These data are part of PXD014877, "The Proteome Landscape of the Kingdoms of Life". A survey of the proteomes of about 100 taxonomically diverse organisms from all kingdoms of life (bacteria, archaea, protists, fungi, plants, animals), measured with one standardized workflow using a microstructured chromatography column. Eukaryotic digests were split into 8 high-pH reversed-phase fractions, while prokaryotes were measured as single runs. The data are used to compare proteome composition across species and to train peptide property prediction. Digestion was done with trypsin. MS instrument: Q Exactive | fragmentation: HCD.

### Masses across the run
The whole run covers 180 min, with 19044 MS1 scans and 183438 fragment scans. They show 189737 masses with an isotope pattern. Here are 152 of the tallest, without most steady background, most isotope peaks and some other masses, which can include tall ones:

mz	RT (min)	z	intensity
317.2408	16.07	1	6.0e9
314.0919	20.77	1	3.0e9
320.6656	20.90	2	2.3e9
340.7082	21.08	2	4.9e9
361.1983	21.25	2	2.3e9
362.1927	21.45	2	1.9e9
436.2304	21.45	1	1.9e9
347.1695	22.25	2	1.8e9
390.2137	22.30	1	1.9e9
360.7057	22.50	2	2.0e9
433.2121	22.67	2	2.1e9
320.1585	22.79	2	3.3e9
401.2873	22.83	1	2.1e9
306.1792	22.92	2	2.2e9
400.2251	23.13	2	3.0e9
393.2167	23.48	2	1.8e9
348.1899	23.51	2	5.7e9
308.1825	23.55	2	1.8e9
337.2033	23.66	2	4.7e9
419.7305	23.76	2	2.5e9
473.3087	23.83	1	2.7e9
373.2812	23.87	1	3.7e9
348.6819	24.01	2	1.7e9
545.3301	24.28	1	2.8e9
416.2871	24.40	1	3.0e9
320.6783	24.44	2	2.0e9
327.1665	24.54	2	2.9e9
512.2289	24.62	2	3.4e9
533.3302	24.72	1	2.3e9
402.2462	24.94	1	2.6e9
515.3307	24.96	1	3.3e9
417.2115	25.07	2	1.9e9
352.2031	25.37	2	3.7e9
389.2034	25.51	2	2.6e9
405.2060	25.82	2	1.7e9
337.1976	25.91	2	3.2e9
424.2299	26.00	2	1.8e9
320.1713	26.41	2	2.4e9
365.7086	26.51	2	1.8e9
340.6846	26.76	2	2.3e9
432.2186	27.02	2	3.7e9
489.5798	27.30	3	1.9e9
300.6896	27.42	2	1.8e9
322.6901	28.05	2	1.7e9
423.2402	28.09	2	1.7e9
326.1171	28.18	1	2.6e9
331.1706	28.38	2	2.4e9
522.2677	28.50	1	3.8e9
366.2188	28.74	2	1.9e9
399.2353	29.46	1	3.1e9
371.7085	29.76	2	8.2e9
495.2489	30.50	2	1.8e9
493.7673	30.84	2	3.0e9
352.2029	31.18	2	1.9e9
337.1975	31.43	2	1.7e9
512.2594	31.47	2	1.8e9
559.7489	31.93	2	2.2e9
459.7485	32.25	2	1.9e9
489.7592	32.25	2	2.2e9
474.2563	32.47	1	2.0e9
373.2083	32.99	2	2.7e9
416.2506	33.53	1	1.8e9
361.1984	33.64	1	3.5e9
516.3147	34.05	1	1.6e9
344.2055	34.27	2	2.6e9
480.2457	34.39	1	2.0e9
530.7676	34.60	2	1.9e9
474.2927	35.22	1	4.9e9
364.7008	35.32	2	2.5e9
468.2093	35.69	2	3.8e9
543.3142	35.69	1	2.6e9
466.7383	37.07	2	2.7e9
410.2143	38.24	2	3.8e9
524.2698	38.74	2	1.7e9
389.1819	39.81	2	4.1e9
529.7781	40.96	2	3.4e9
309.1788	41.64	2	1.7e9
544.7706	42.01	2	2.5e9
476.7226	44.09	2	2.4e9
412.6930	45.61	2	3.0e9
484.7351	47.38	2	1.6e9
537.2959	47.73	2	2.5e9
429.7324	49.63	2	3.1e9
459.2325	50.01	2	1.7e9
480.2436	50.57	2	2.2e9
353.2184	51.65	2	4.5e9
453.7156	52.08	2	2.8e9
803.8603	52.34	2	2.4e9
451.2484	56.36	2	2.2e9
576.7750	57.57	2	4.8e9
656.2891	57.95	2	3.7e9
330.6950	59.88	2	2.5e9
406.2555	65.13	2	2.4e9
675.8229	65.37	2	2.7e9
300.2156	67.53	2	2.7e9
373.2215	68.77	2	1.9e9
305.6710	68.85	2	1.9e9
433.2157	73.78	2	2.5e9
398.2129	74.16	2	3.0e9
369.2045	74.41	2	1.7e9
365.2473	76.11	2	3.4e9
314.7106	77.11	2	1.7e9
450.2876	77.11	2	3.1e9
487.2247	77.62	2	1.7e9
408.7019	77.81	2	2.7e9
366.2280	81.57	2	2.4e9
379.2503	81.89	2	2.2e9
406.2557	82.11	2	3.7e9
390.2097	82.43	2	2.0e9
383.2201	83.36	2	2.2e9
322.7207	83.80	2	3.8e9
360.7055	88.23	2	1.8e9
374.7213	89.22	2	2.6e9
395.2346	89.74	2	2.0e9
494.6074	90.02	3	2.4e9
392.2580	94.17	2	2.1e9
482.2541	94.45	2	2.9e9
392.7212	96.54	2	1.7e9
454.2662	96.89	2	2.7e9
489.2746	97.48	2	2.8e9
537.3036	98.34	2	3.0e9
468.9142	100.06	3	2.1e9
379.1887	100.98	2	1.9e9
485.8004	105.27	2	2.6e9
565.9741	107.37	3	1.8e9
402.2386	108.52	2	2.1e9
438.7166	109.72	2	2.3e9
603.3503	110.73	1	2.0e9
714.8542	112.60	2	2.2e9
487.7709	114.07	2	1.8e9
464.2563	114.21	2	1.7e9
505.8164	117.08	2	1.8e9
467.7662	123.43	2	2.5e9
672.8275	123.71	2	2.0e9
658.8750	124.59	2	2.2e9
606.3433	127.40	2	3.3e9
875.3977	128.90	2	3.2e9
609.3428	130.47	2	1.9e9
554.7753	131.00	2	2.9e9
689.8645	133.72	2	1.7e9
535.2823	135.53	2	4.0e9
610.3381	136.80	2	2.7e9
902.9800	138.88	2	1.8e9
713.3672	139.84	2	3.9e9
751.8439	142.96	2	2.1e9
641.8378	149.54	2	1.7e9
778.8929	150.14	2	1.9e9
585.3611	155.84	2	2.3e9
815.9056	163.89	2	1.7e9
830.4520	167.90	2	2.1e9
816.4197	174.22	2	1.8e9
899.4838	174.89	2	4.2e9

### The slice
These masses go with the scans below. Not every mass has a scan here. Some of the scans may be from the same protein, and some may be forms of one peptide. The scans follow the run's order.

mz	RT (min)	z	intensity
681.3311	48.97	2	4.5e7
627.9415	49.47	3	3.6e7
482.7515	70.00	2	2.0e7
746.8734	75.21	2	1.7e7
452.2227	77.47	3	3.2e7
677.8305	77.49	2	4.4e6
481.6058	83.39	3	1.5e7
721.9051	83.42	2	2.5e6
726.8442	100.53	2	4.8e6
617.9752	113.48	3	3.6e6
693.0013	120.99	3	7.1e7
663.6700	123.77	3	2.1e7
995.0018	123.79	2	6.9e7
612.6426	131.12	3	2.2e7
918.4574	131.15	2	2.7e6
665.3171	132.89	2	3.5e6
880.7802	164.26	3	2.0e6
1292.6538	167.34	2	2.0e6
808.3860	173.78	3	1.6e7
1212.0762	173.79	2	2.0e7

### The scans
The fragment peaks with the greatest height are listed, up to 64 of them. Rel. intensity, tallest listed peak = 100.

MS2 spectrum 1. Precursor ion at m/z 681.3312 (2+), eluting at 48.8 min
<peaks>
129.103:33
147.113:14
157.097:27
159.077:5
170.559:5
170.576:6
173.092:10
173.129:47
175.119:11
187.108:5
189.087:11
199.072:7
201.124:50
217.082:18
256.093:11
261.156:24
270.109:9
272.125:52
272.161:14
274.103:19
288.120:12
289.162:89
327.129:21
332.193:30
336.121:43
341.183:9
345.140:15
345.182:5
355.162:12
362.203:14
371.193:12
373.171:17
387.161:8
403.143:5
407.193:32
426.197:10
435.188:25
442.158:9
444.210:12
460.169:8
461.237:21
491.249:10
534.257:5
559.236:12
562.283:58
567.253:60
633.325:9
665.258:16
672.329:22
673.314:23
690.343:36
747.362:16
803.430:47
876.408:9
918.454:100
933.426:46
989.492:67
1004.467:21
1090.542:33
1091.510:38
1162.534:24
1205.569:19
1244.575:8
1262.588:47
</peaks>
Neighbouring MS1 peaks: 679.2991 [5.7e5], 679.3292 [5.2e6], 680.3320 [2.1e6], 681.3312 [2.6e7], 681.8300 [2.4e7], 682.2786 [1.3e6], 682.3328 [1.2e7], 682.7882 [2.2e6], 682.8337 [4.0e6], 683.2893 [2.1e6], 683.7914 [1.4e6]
Best match: VGDTADLQTEANK
ID confidence: 99%
Protein: Opioid growth factor receptor (OGFR, A0A8V0ZQ32)
Annotation: y8 at 918.454, y9 at 989.492, y5 at 562.283, b3 at 272.125, y12 at 1262.588, y7 at 803.430, y6 at 690.343, y10 at 1090.542, a2 at 129.103, y3 at 332.193, b2 at 157.097, y2 at 261.156, y6-NH3 at 673.314, y4 at 461.237, int GDT at 274.103, y11 at 1205.569, int DT at 217.082, b4 at 373.171, int GDTA at 345.140, y1 at 147.113, int DTA at 288.120, b4-H2O at 355.162, b5 at 444.210, b6 at 559.236, int GDT-H2O at 256.093, int DT-CO at 189.087, b5-H2O at 426.197, int TA at 173.092, int DTA-H2O at 270.109, y12-H2O at 1244.575, int DT-H2O at 199.072
Likely also present: SLASAGENAAEGTGK, 2+, precursor 681.83. Ions: b2 at 201.124, b3 at 272.161, y4 at 362.203, y5 at 491.249, y7 at 633.325, y8 at 747.362, y9 at 876.408, y10 at 933.426, y11 at 1004.467, y13 at 1162.534

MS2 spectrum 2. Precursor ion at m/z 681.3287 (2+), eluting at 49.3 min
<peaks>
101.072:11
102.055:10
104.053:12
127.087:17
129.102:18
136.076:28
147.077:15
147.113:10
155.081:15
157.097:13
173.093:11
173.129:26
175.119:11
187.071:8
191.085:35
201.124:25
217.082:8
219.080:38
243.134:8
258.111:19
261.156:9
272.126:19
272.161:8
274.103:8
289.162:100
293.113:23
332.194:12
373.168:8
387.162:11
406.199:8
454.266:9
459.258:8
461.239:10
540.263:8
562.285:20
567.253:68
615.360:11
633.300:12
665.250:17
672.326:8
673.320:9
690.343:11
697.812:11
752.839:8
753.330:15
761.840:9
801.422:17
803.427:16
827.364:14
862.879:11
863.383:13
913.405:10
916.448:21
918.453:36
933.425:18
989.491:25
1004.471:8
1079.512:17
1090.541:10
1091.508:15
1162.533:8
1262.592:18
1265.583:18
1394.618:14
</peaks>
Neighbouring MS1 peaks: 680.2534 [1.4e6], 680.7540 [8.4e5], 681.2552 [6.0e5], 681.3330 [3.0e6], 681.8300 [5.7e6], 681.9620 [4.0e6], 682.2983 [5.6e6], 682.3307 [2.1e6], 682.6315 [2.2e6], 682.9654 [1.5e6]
The same precursor as scan 1. Shared peaks include that scan's y4, y5, y6, y7, y8, y9, y10 and y12.
Best match: VGDTADLQTEANK
ID confidence: 99%
Protein: Opioid growth factor receptor (OGFR, A0A8V0ZQ32)
Annotation: y8 at 918.453, y9 at 989.491, y5 at 562.285, b3 at 272.126, a2 at 129.102, y12 at 1262.592, y7 at 803.427, b2 at 157.097, y3 at 332.194, y6 at 690.343, Imm-Q at 101.072, y10 at 1090.541, y4 at 461.239, y1 at 147.113, Imm-E at 102.055, y6-NH3 at 673.320, y2 at 261.156, b4 at 373.168, b7 at 672.326, int GDT at 274.103

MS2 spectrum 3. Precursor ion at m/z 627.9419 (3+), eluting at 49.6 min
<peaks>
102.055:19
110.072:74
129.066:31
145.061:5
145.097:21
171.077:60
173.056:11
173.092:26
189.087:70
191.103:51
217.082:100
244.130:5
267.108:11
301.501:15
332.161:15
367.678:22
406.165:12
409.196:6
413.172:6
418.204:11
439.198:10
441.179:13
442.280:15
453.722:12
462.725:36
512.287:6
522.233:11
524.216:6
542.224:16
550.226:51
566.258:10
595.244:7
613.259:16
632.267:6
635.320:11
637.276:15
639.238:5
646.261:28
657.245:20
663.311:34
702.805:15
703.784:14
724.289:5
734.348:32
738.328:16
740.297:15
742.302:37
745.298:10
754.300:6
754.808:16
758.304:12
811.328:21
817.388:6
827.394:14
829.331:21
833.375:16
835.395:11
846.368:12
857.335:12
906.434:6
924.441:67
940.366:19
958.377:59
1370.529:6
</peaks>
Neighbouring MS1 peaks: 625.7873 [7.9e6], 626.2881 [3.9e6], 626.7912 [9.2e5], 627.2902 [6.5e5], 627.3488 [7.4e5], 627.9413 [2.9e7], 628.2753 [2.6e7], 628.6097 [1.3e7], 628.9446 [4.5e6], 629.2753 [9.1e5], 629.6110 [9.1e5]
Best match: TDSSEHTAEPGEEHIATA
ID confidence: 99%
Protein: Opioid growth factor receptor (OGFR, A0A8V0ZQ32)
Annotation: b2 at 217.082, Imm-H at 110.072, a2 at 189.087, y9 at 924.441, b9 at 958.377, int PGEEH at 550.226, y2 at 191.103, y9++ at 462.725, int PGEEHI at 663.311, y2-H2O at 173.092, b8-H2O at 811.328, b8 at 829.331, b6 at 657.245, Imm-E at 102.055, b9-H2O at 940.366, y16++ at 833.375, b7-H2O at 740.297, y8 at 827.394, b16++ at 846.368, b8-H2O++ at 406.165, b7 at 758.304, y9-H2O++ at 453.722, int EH at 267.108, b14-H2O++ at 745.298, int EHTA at 439.198, b14++ at 754.300, y9-H2O at 906.434, y5 at 512.287, b13 at 1370.529, y3-H2O at 244.130, b6-H2O at 639.238

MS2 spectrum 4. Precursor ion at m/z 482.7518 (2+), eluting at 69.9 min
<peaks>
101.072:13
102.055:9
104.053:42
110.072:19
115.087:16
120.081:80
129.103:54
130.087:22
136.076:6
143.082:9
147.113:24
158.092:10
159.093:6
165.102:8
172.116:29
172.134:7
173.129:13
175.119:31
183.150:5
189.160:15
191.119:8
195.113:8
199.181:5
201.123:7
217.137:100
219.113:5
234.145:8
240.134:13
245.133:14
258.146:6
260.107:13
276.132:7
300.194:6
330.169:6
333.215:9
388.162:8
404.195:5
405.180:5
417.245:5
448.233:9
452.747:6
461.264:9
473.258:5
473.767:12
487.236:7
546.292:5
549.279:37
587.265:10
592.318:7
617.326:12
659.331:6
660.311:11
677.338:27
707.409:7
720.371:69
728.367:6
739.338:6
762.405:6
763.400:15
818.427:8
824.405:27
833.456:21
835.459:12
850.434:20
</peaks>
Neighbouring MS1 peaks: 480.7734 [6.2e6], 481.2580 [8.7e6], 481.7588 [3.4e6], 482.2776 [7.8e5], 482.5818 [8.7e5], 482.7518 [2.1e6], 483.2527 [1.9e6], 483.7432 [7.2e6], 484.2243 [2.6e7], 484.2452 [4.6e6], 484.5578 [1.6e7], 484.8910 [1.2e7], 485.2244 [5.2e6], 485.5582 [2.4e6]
Best match: MLGAMQVSK
ID confidence: 99%
Protein: Succinyl-CoA:3-ketoacid-coenzyme A transferase (OXCT1, Q5F3M8) (or a close relative)
Annotation: a2 at 217.137, y7 at 720.371, y1-H2O at 129.103, Imm-M at 104.053, y1 at 147.113, y1-NH3 at 130.087, y8 at 833.456, b2 at 245.133, int GAM at 260.107, Imm-Q at 101.072, y3 at 333.215, y2 at 234.145, y5 at 592.318

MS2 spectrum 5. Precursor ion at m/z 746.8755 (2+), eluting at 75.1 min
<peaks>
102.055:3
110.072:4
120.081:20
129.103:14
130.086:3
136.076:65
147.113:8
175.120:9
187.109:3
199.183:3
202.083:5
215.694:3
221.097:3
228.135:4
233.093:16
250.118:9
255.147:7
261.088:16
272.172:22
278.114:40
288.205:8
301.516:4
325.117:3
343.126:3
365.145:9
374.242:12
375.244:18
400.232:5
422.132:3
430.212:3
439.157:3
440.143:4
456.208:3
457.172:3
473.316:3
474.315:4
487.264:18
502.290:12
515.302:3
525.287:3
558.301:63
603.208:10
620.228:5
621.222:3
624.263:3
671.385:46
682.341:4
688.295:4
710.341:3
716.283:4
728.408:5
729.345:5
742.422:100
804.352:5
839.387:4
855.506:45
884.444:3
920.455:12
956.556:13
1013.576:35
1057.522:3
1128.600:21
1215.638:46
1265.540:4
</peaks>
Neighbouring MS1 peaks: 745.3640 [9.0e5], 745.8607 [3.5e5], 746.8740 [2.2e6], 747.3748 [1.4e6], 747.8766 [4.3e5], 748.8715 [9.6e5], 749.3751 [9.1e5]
Best match: YNSDGTIAIASQPR
ID confidence: 99%
Protein: Succinyl-CoA:3-ketoacid-coenzyme A transferase (OXCT1, Q5F3M8)
Annotation: y7 at 742.422, Imm-Y at 136.076, y5 at 558.301, y6 at 671.385, y12 at 1215.638, y8 at 855.506, b2 at 278.114, y10 at 1013.576, y2 at 272.172, y11 at 1128.600, y4 at 487.264, b2-NH3 at 261.088, y9 at 956.556, y1 at 175.120, b3 at 365.145, a2 at 250.118, y2-NH3 at 255.147, int NS at 202.083, y3 at 400.232, b8-H2O at 804.352, b6-H2O at 620.228, b6-NH3 at 621.222

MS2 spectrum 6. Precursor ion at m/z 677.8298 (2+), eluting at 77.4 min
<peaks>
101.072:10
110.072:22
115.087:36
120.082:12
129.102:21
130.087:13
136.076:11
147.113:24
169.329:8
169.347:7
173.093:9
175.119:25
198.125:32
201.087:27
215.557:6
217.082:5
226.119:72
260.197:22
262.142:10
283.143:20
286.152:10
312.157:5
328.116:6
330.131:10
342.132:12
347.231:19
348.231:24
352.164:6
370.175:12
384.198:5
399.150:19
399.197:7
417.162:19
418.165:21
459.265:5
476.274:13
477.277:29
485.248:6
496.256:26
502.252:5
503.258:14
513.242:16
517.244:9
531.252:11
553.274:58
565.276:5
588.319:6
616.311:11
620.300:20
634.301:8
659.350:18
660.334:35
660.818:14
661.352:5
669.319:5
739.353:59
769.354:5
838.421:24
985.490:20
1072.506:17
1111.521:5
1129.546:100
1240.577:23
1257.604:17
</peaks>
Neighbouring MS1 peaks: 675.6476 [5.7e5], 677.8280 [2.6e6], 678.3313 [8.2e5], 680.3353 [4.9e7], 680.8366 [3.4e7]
Best match: PQGSFVWGPHDK
ID confidence: 99%
Protein: Opioid growth factor receptor (OGFR, A0A8V0ZQ32)
Annotation: y10 at 1129.546, b2 at 226.119, y6 at 739.353, y5 at 553.274, a2 at 198.125, y4 at 496.256, y7 at 838.421, y1 at 147.113, y11-NH3 at 1240.577, Imm-H at 110.072, y1-H2O at 129.102, y8 at 985.490, y11-H2O++ at 620.300, b3 at 283.143, y11 at 1257.604, y1-NH3 at 130.087, b4 at 370.175, Imm-F at 120.082, b6 at 616.311, Imm-Q at 101.072, y2 at 262.142, b5 at 517.244, y3 at 399.197, b4-H2O at 352.164, a6 at 588.319, y10++ at 565.276, precursor-NH3++ at 669.319

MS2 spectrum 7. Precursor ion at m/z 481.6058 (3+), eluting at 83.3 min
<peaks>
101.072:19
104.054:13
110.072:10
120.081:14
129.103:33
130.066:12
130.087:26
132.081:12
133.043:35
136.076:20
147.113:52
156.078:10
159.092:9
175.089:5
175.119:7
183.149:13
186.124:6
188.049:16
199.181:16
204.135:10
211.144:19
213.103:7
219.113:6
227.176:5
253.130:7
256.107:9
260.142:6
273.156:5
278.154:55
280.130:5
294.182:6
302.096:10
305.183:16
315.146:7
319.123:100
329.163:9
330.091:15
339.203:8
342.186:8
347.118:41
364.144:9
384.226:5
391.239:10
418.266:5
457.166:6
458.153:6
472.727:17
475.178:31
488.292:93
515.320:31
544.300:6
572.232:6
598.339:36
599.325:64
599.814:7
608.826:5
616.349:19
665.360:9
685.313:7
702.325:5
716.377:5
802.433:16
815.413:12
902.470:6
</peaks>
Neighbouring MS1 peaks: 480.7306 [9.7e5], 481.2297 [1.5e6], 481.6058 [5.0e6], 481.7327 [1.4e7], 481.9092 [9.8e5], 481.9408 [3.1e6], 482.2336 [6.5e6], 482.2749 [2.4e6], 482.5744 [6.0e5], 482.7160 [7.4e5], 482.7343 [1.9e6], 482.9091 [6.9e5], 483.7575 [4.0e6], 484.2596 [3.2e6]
Best match: ILEK[Carbamidomethyl]C[Carbamidomethyl]NLPLTGK
ID confidence: 75%
Protein: Succinyl-CoA:3-ketoacid-coenzyme A transferase (OXCT1, Q5F3M8), if the peptide is right
Annotation: y1 at 147.113, Imm-C(cam) at 133.043, y1-H2O at 129.103, y5 at 515.320, y1-NH3 at 130.087, a2 at 199.181, y3 at 305.183, b6 at 815.413, y2 at 204.135, y11++ at 665.360, b5-H2O++ at 342.186, y10-H2O++ at 599.814, y9++ at 544.300, y2-H2O at 186.124, y8 at 902.470, y10++ at 608.826, y4 at 418.266, b2 at 227.176

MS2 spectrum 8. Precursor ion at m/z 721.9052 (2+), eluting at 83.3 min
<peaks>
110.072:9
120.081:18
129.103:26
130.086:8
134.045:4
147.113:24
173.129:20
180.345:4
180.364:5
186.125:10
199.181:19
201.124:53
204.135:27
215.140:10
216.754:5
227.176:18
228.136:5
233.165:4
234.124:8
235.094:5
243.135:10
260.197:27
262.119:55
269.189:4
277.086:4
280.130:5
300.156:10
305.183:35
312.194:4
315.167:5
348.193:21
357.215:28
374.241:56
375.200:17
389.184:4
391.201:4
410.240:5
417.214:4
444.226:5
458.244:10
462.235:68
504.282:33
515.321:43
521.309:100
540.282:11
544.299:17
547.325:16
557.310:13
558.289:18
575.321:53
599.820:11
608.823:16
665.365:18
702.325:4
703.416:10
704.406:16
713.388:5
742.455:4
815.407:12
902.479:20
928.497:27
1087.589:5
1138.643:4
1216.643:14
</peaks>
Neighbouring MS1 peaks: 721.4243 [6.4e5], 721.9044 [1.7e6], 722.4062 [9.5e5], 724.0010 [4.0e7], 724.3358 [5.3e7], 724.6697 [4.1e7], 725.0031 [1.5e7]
Best match: ILEK[Carbamidomethyl]C[Carbamidomethyl]NLPLTGK
ID confidence: 90%
Protein: Succinyl-CoA:3-ketoacid-coenzyme A transferase (OXCT1, Q5F3M8)
Annotation: y5 at 515.321, y3 at 305.183, y2 at 204.135, b7 at 928.497, y1-H2O at 129.103, y1 at 147.113, y8 at 902.479, a2 at 199.181, y11++ at 665.365, b2 at 227.176, y9++ at 544.299, y10++ at 608.823, y10 at 1216.643, b6 at 815.407, y10-H2O++ at 599.820, y2-H2O at 186.125, y1-NH3 at 130.086, precursor-NH3++ at 713.388, y9 at 1087.589, y7 at 742.455, int PLT at 312.194, b9 at 1138.643

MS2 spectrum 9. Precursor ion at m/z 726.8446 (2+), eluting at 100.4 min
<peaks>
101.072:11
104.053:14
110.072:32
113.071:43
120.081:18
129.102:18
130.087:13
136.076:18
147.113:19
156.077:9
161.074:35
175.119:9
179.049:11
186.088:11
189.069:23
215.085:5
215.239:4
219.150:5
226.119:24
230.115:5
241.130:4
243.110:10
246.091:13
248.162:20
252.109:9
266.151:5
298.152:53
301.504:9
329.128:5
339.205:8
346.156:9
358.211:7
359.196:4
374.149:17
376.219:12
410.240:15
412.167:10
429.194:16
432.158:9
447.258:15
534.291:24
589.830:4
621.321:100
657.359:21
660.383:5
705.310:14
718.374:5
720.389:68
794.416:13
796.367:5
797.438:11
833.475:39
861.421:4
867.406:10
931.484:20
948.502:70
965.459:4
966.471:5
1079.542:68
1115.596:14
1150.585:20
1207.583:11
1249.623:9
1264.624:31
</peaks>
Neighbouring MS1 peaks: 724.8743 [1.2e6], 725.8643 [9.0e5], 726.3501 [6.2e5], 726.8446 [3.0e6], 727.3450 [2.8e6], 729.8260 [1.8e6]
Best match: GMGGAMDLVSSAQTK
ID confidence: 99%
Protein: Succinyl-CoA:3-ketoacid-coenzyme A transferase (OXCT1, Q5F3M8)
Annotation: y6 at 621.321, y9 at 948.502, y7 at 720.389, y10 at 1079.542, y8 at 833.475, a2 at 161.074, y13 at 1264.624, y5 at 534.291, b2 at 189.069, y9-NH3 at 931.484, y2 at 248.162, y11 at 1150.585, y1 at 147.113, y1-H2O at 129.102, b5 at 374.149, y4 at 447.258, Imm-M at 104.053, y1-NH3 at 130.087, b3 at 246.091, y3 at 376.219, int GGA at 186.088, Imm-Q at 101.072, a5 at 346.156, y3-H2O at 358.211, int QT at 230.115, y3-NH3 at 359.196

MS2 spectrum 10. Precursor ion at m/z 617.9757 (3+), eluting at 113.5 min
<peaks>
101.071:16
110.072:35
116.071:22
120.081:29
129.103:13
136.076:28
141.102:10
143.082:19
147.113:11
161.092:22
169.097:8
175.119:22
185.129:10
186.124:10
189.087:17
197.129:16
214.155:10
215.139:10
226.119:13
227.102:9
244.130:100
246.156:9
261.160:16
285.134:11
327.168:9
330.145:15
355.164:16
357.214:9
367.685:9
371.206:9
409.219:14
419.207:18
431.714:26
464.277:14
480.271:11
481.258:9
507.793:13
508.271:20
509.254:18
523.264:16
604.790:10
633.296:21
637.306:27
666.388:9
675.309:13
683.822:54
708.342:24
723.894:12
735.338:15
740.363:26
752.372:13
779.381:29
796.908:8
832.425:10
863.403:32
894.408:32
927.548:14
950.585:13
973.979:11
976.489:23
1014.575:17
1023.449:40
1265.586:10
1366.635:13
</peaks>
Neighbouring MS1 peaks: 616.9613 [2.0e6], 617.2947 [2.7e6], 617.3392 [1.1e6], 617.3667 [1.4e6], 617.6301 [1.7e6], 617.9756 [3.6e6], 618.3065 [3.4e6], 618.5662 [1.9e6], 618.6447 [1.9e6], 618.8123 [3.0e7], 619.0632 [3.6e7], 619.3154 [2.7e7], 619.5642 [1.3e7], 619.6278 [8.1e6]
Best match: STGC[Carbamidomethyl]DFAVSPK[Carbamidomethyl]LIPM[Oxidation]R
ID confidence: 35%
Protein: Succinyl-CoA:3-ketoacid-coenzyme A transferase (OXCT1, Q5F3M8), if the peptide is right
Annotation: Imm-F at 120.081, y1 at 175.119, a2 at 161.092, y3 at 419.207, y8 at 1014.575, b2 at 189.087, y7++ at 464.277, y7 at 927.548, y8-CH4SO at 950.585, y8++ at 507.793, y12++ at 723.894, y14++ at 832.425

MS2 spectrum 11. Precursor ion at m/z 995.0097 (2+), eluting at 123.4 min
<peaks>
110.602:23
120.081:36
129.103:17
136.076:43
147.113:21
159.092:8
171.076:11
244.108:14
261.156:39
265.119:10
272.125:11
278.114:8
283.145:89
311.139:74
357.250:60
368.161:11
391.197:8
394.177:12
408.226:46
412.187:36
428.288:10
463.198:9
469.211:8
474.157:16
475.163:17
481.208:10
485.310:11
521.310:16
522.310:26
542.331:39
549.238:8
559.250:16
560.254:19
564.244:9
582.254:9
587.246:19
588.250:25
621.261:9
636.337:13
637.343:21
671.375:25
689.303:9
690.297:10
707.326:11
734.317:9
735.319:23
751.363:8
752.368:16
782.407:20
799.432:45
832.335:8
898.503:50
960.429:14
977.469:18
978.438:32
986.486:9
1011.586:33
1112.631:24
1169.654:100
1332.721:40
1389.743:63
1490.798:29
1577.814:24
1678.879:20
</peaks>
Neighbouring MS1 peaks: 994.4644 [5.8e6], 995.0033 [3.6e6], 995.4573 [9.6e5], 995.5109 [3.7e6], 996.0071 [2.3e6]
Best match: FYTSTGYGTLVQEGGAPIK
ID confidence: 90%
Protein: Succinyl-CoA:3-ketoacid-coenzyme A transferase (OXCT1, Q5F3M8)
Annotation: y12 at 1169.654, a2 at 283.145, b2 at 311.139, y14 at 1389.743, y3 at 357.250, y9 at 898.503, y8 at 799.432, Imm-Y at 136.076, y13 at 1332.721, y6 at 542.331, Imm-F at 120.081, b3 at 412.187, y10 at 1011.586, y15 at 1490.798, y7 at 671.375, y16 at 1577.814, y11 at 1112.631, y1 at 147.113, y8-NH3 at 782.407, y17 at 1678.879, y1-H2O at 129.103, b3-H2O at 394.177, y5 at 485.310, y4 at 428.288, b4-H2O at 481.208, int YT at 265.119, b5-H2O at 582.254, precursor-NH3++ at 986.486, int GYG at 278.114

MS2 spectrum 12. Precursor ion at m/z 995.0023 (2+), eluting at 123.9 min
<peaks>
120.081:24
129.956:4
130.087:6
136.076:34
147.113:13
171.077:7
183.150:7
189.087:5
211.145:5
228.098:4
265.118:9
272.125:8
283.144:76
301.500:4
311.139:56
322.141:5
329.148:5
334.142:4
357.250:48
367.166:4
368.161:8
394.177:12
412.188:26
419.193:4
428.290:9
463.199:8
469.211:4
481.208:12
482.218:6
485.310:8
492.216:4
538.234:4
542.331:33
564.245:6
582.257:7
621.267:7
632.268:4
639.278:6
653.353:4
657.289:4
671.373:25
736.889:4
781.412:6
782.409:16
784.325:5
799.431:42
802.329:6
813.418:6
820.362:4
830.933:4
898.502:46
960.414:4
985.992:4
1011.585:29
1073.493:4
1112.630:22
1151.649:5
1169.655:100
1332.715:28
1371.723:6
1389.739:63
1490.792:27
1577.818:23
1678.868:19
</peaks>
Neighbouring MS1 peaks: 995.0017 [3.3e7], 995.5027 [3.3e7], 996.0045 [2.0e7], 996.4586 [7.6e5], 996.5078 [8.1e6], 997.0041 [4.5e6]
Same precursor as scan 11. Recurring here: that scan's y10, y11, y12, y13, y14, y15, y16 and y17.
Best match: FYTSTGYGTLVQEGGAPIK
ID confidence: 99%
Protein: Succinyl-CoA:3-ketoacid-coenzyme A transferase (OXCT1, Q5F3M8)
Annotation: y12 at 1169.655, a2 at 283.144, y14 at 1389.739, b2 at 311.139, y3 at 357.250, y9 at 898.502, y8 at 799.431, Imm-Y at 136.076, y6 at 542.331, y10 at 1011.585, y13 at 1332.715, y15 at 1490.792, b3 at 412.188, y7 at 671.373, Imm-F at 120.081, y16 at 1577.818, y11 at 1112.630, y17 at 1678.868, y8-NH3 at 782.409, y1 at 147.113, b3-H2O at 394.177, b4-H2O at 481.208, int YT at 265.118, y4 at 428.290, y5 at 485.310, int TS-H2O at 171.077, int PI-CO at 183.150, b5-H2O at 582.257, b6-H2O at 639.278, y1-NH3 at 130.087, y14-H2O at 1371.723, y12-H2O at 1151.649, int TS at 189.087, int TGY at 322.141, int PI at 211.145, precursor-H2O++ at 985.992, y15-H2O++ at 736.889, y17-H2O++ at 830.933, b10-H2O at 1073.493, b9-H2O at 960.414, b6 at 657.289

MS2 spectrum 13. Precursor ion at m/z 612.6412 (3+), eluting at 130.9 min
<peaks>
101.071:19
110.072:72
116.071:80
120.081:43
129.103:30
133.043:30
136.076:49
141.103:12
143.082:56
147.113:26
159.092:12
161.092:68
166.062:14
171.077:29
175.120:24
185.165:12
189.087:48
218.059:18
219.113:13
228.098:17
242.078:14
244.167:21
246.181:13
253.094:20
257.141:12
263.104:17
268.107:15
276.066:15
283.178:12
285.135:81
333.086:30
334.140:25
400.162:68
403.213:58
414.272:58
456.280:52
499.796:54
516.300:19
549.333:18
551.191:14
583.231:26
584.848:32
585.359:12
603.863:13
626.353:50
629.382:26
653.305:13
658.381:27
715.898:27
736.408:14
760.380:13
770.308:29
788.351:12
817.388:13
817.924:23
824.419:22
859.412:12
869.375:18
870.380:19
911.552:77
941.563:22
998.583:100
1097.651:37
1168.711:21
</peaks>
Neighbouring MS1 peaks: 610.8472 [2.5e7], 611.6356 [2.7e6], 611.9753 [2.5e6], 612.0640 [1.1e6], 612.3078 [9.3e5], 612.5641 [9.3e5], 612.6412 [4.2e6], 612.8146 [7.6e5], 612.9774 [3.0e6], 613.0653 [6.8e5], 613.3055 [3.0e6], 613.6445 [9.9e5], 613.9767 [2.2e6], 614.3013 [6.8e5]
Best match: STGC[Carbamidomethyl]DFAVSPK[Carbamidomethyl]LIPMR
ID confidence: 75%
Protein: Succinyl-CoA:3-ketoacid-coenzyme A transferase (OXCT1, Q5F3M8), if the peptide is right
Annotation: y8 at 998.583, y7 at 911.552, a2 at 161.092, y3 at 403.213, y8++ at 499.796, y7++ at 456.280, b2 at 189.087, Imm-F at 120.081, y9 at 1097.651, y10++ at 584.848, int GC[Carbamidomethyl]D at 333.086, Imm-C(cam) at 133.043, b2-H2O at 171.077, y12++ at 715.898, y11++ at 658.381, y5 at 629.382, int DFA at 334.140, y1 at 175.120, y14++ at 824.419, y4 at 516.300, y9++ at 549.333, int GC[Carbamidomethyl] at 218.059, b3-H2O at 228.098, int DF at 263.104, int C[Carbamidomethyl]D at 276.066, int FA at 219.113, int PK[Carbamidomethyl] at 283.178

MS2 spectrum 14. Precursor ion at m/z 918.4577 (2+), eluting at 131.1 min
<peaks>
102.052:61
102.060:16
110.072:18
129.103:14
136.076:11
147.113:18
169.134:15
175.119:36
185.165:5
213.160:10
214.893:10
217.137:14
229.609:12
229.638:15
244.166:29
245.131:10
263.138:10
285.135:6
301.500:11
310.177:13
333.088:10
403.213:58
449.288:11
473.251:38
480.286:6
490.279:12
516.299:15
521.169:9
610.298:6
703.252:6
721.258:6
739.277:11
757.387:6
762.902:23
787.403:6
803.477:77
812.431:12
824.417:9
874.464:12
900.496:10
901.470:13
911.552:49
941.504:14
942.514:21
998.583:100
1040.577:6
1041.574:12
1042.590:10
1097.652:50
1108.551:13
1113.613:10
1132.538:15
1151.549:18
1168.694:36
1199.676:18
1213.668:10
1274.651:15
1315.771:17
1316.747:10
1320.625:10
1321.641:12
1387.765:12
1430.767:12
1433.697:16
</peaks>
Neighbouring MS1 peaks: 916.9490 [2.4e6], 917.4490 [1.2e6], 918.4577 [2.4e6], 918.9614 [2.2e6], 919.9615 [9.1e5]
Best match: STGC[Carbamidomethyl]DFAVSPK[Carbamidomethyl]LIPMR
ID confidence: 70%
Protein: Succinyl-CoA:3-ketoacid-coenzyme A transferase (OXCT1, Q5F3M8), if the peptide is right
Annotation: y8 at 998.583, y3 at 403.213, y9 at 1097.652, y7 at 911.552, y1 at 175.119, y10 at 1168.694, y11 at 1315.771, b13 at 1433.697, y4 at 516.299, y12 at 1430.767, b7 at 739.277, int GC[Carbamidomethyl]D at 333.088, b12 at 1320.625, y14++ at 824.417, b5 at 521.169, b7-H2O at 721.258, y13-NH3++ at 787.403

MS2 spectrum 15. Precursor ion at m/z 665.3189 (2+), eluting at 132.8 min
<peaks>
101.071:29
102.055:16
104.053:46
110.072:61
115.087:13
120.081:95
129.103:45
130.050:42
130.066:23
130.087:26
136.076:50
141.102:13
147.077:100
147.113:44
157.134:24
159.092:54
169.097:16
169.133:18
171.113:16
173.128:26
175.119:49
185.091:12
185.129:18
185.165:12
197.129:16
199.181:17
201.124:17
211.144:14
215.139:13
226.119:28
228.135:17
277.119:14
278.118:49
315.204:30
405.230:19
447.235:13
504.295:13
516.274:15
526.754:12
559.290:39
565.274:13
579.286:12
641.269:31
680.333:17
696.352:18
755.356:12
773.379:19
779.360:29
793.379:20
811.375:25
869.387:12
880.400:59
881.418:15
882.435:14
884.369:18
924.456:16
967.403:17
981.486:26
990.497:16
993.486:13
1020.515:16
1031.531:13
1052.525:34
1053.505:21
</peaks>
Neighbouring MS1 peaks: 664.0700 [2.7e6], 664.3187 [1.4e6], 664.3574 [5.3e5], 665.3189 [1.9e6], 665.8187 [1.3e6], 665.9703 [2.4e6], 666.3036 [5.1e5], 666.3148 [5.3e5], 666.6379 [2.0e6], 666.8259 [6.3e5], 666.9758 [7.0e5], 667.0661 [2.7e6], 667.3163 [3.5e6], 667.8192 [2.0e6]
Best match: GGHVDLTMLGAMQ
ID confidence: 99%
Protein: Succinyl-CoA:3-ketoacid-coenzyme A transferase (OXCT1, Q5F3M8)
Annotation: y1 at 147.077, Imm-H at 110.072, y2 at 278.118, Imm-M at 104.053, y1-NH3 at 130.050, b11 at 1052.525, Imm-Q at 101.071, b10 at 981.486, b8 at 811.375, b8-H2O at 793.379, b7 at 680.333, b9 at 924.456, b6 at 579.286, b11++ at 526.754

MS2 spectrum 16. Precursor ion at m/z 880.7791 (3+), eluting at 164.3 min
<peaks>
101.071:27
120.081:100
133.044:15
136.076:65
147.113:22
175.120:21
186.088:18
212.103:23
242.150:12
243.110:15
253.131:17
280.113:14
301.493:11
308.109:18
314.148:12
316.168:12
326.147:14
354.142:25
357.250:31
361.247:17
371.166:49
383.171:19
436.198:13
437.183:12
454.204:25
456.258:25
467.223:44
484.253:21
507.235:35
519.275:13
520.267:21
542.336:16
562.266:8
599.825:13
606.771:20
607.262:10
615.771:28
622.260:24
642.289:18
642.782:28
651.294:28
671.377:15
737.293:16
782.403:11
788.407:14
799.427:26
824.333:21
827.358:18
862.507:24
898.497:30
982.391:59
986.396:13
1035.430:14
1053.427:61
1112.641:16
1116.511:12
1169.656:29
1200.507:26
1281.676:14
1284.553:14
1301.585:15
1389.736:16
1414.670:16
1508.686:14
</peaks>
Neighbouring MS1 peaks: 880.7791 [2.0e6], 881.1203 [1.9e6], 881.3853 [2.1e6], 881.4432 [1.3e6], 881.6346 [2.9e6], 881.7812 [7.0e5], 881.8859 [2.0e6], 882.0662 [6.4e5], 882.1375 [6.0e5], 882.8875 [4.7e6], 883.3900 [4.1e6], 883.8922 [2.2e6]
Against scan 11, the neutral mass is about 651.31 Da heavier. The peaks in common include that scan's y3, y6, y7, y8, y9, y11, y12 and y14.
Best match: [Carbamidomethyl]-AGGAGIPAFYTSTGYGTLVQEGGAPIK
ID confidence: 70%
Protein: Succinyl-CoA:3-ketoacid-coenzyme A transferase (OXCT1, Q5F3M8), if the peptide is right
Annotation: Imm-F at 120.081, Imm-Y at 136.076, b5 at 371.166, y3 at 357.250, y9 at 898.497, y12 at 1169.656, a1 at 101.071, y8 at 799.427, a6 at 456.258, y1 at 147.113, b6 at 484.253, b2 at 186.088, y11 at 1112.641, y14 at 1389.736, y6 at 542.336, b3 at 243.110, y7 at 671.377, int AGI at 242.150, b4 at 314.148, int PAF at 316.168, y8-NH3 at 782.403

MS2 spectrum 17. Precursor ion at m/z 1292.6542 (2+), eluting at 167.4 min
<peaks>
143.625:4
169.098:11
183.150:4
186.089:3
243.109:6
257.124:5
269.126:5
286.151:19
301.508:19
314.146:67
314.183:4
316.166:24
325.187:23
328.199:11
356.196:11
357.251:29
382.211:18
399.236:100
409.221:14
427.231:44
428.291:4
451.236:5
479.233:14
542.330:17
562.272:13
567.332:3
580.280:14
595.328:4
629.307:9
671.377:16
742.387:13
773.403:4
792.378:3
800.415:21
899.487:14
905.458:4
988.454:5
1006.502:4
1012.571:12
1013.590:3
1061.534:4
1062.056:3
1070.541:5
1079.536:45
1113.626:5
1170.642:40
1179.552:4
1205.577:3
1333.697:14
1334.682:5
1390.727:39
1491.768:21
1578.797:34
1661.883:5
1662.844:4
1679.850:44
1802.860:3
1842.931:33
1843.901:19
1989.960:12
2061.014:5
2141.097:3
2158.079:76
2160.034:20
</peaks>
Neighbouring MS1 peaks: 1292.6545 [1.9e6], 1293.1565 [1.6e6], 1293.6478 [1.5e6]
Relative to scan 11, the neutral mass is about 595.29 Da heavier. The peaks in common include that scan's y3, y4, y6 and y7.
Best match: AGGAGIPAFYTSTGYGTLVQ[Deamidated]EGGAPIK
ID confidence: 99%
Protein: Succinyl-CoA:3-ketoacid-coenzyme A transferase (OXCT1, Q5F3M8)
Annotation: a6 at 399.236, y21 at 2158.079, b5 at 314.146, y21++ at 1079.536, b6 at 427.231, y17 at 1679.850, y12 at 1170.642, y14 at 1390.727, y16 at 1578.797, y18 at 1842.931, y3 at 357.251, int PAF at 316.166, y8 at 800.415, y15 at 1491.768, a5 at 286.151, y6 at 542.330, y7 at 671.377, int PAFY at 479.233, int PAFYT at 580.280, y13 at 1333.697, y9 at 899.487, b6-H2O at 409.221, b9 at 742.387, y19 at 1989.960, y10 at 1012.571, int PA at 169.098, int GGAG at 243.109, b4 at 257.124, y20 at 2061.014, y11 at 1113.626, y21-H2O++ at 1070.541, b8 at 595.328, y17-NH3 at 1662.844, b11 at 1006.502, b10 at 905.458, y4 at 428.291, b3 at 186.089

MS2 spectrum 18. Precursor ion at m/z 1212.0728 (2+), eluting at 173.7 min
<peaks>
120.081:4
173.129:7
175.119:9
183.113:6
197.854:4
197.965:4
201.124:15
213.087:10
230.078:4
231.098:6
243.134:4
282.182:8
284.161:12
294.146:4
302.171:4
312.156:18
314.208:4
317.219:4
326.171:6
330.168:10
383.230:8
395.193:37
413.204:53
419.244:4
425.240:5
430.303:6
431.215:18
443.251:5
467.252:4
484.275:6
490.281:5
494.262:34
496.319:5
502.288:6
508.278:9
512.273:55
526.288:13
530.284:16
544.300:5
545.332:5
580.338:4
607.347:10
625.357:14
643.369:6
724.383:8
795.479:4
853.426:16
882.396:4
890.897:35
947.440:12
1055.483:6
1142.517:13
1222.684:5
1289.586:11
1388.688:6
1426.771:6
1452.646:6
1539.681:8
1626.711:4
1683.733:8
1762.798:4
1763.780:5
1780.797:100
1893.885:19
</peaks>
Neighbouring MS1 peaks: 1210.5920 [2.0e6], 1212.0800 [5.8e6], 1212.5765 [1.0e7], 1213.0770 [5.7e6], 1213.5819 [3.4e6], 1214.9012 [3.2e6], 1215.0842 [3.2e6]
Best match: ETVTVLPGSSYFSSDESFAMIR
ID confidence: 99%
Protein: Succinyl-CoA:3-ketoacid-coenzyme A transferase (OXCT1, Q5F3M8)
Annotation: y16 at 1780.797, b5-H2O at 512.273, b4-H2O at 413.204, y16++ at 890.897, y17 at 1893.885, b3-H2O at 312.156, b4 at 431.215, y7 at 853.426, b5 at 530.284, int TV at 201.124, b6-H2O at 625.357, y10 at 1142.517, y17++ at 947.440, y11 at 1289.586, b3 at 330.168, b2-H2O at 213.087, y1 at 175.119, y6 at 724.383, y13 at 1539.681, y15 at 1683.733, int TV-CO at 173.129, b2 at 231.098, a5 at 502.288, int TV-H2O at 183.113, y12 at 1452.646, y9 at 1055.483, b6 at 643.369, y4 at 490.281, y3 at 419.244, a3 at 302.171, int TVL at 314.208, Imm-F at 120.081, y14 at 1626.711
Likely also present: NNFSDTGNFGFGIQEHIDLGIK, 2+, precursor 1212.09. Ions: y3 at 317.219, y4 at 430.303, y5 at 545.332, y7 at 795.479, y11 at 1222.684, y13 at 1426.771

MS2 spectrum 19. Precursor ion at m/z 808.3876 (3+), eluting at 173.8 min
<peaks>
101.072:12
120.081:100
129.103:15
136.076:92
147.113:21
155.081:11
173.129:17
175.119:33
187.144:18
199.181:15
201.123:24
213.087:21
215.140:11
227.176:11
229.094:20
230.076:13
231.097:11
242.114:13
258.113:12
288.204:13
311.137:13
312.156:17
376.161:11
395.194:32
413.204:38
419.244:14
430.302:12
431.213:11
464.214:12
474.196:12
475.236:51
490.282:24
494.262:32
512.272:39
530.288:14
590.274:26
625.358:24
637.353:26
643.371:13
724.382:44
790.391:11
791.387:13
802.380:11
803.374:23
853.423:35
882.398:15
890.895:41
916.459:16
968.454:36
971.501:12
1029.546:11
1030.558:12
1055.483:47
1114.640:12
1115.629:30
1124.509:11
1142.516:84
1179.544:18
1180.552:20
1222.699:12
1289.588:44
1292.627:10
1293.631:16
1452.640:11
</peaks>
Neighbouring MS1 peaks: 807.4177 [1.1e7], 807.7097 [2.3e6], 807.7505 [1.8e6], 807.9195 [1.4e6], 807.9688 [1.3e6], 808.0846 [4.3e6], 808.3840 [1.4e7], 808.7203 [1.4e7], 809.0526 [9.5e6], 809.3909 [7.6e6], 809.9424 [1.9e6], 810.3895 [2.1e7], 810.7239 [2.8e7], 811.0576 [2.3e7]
Same neutral mass as scan 18, in a different charge state and at about the same time. The peaks in common include scan 18's y4, y6, y7, y9, y10, y11, y12 and y16++.
Best match: ETVTVLPGSSYFSSDESFAMIR
ID confidence: 99%
Protein: Succinyl-CoA:3-ketoacid-coenzyme A transferase (OXCT1, Q5F3M8)
Annotation: Imm-F at 120.081, Imm-Y at 136.076, y10 at 1142.516, y9 at 1055.483, y11 at 1289.588, y6 at 724.382, y16++ at 890.895, b5-H2O at 512.272, b4-H2O at 413.204, y8 at 968.454, y7 at 853.423, y1 at 175.119, y5 at 637.353, y4 at 490.282, int TV at 201.123, b6-H2O at 625.358, b2-H2O at 213.087, b3-H2O at 312.156, int TV-CO at 173.129, y3 at 419.244, b5 at 530.288, int YF at 311.137, int PGS at 242.114, b6 at 643.371, y2 at 288.204, b10 at 971.501, precursor-H2O+++ at 802.380, b2 at 231.097, int PG at 155.081, y12 at 1452.640, b4 at 431.213, y10-H2O at 1124.509

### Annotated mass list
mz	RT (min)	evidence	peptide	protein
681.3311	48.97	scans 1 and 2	VGDTADLQTEANK	OGFR
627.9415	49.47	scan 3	TDSSEHTAEPGEEHIATA	OGFR
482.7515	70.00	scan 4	MLGAMQVSK	OXCT1 (or a close relative)
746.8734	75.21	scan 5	YNSDGTIAIASQPR	OXCT1
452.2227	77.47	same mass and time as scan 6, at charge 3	PQGSFVWGPHDK	OGFR
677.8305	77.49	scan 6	PQGSFVWGPHDK	OGFR
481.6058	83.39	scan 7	ILEK[Carbamidomethyl]C[Carbamidomethyl]NLPLTGK (uncertain)	OXCT1, if the peptide is right
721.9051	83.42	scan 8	ILEK[Carbamidomethyl]C[Carbamidomethyl]NLPLTGK	OXCT1
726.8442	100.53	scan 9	GMGGAMDLVSSAQTK	OXCT1
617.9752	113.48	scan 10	STGC[Carbamidomethyl]DFAVSPK[Carbamidomethyl]LIPM[Oxidation]R (only a guess)	OXCT1, if the peptide is right
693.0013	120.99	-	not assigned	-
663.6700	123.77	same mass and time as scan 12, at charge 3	FYTSTGYGTLVQEGGAPIK	OXCT1
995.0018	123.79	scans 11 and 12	FYTSTGYGTLVQEGGAPIK	OXCT1
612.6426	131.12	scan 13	STGC[Carbamidomethyl]DFAVSPK[Carbamidomethyl]LIPMR (uncertain)	OXCT1, if the peptide is right
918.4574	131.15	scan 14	STGC[Carbamidomethyl]DFAVSPK[Carbamidomethyl]LIPMR (uncertain)	OXCT1, if the peptide is right
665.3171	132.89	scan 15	GGHVDLTMLGAMQ	OXCT1
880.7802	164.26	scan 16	[Carbamidomethyl]-AGGAGIPAFYTSTGYGTLVQEGGAPIK (uncertain)	OXCT1, if the peptide is right
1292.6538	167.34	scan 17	AGGAGIPAFYTSTGYGTLVQ[Deamidated]EGGAPIK	OXCT1
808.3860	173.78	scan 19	ETVTVLPGSSYFSSDESFAMIR	OXCT1
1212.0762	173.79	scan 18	ETVTVLPGSSYFSSDESFAMIR	OXCT1

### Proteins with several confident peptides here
- Scans 1, 2, 3 and 6: 3 peptides of Opioid growth factor receptor (OGFR, A0A8V0ZQ32). These scans cover residues 404-415, 461-473 and 766-783 of its 783 residues.
- Scans 4, 5, 8, 9, 11, 12, 15, 17, 18 and 19: 8 peptides of Succinyl-CoA:3-ketoacid-coenzyme A transferase (OXCT1, Q5F3M8). These scans cover residues 147-187, 368-405, 421-435 and 451-462 of its 517 residues. 1 of the peptides could also come from a close relative. Scans 7, 10, 13, 14 and 16 may belong here too.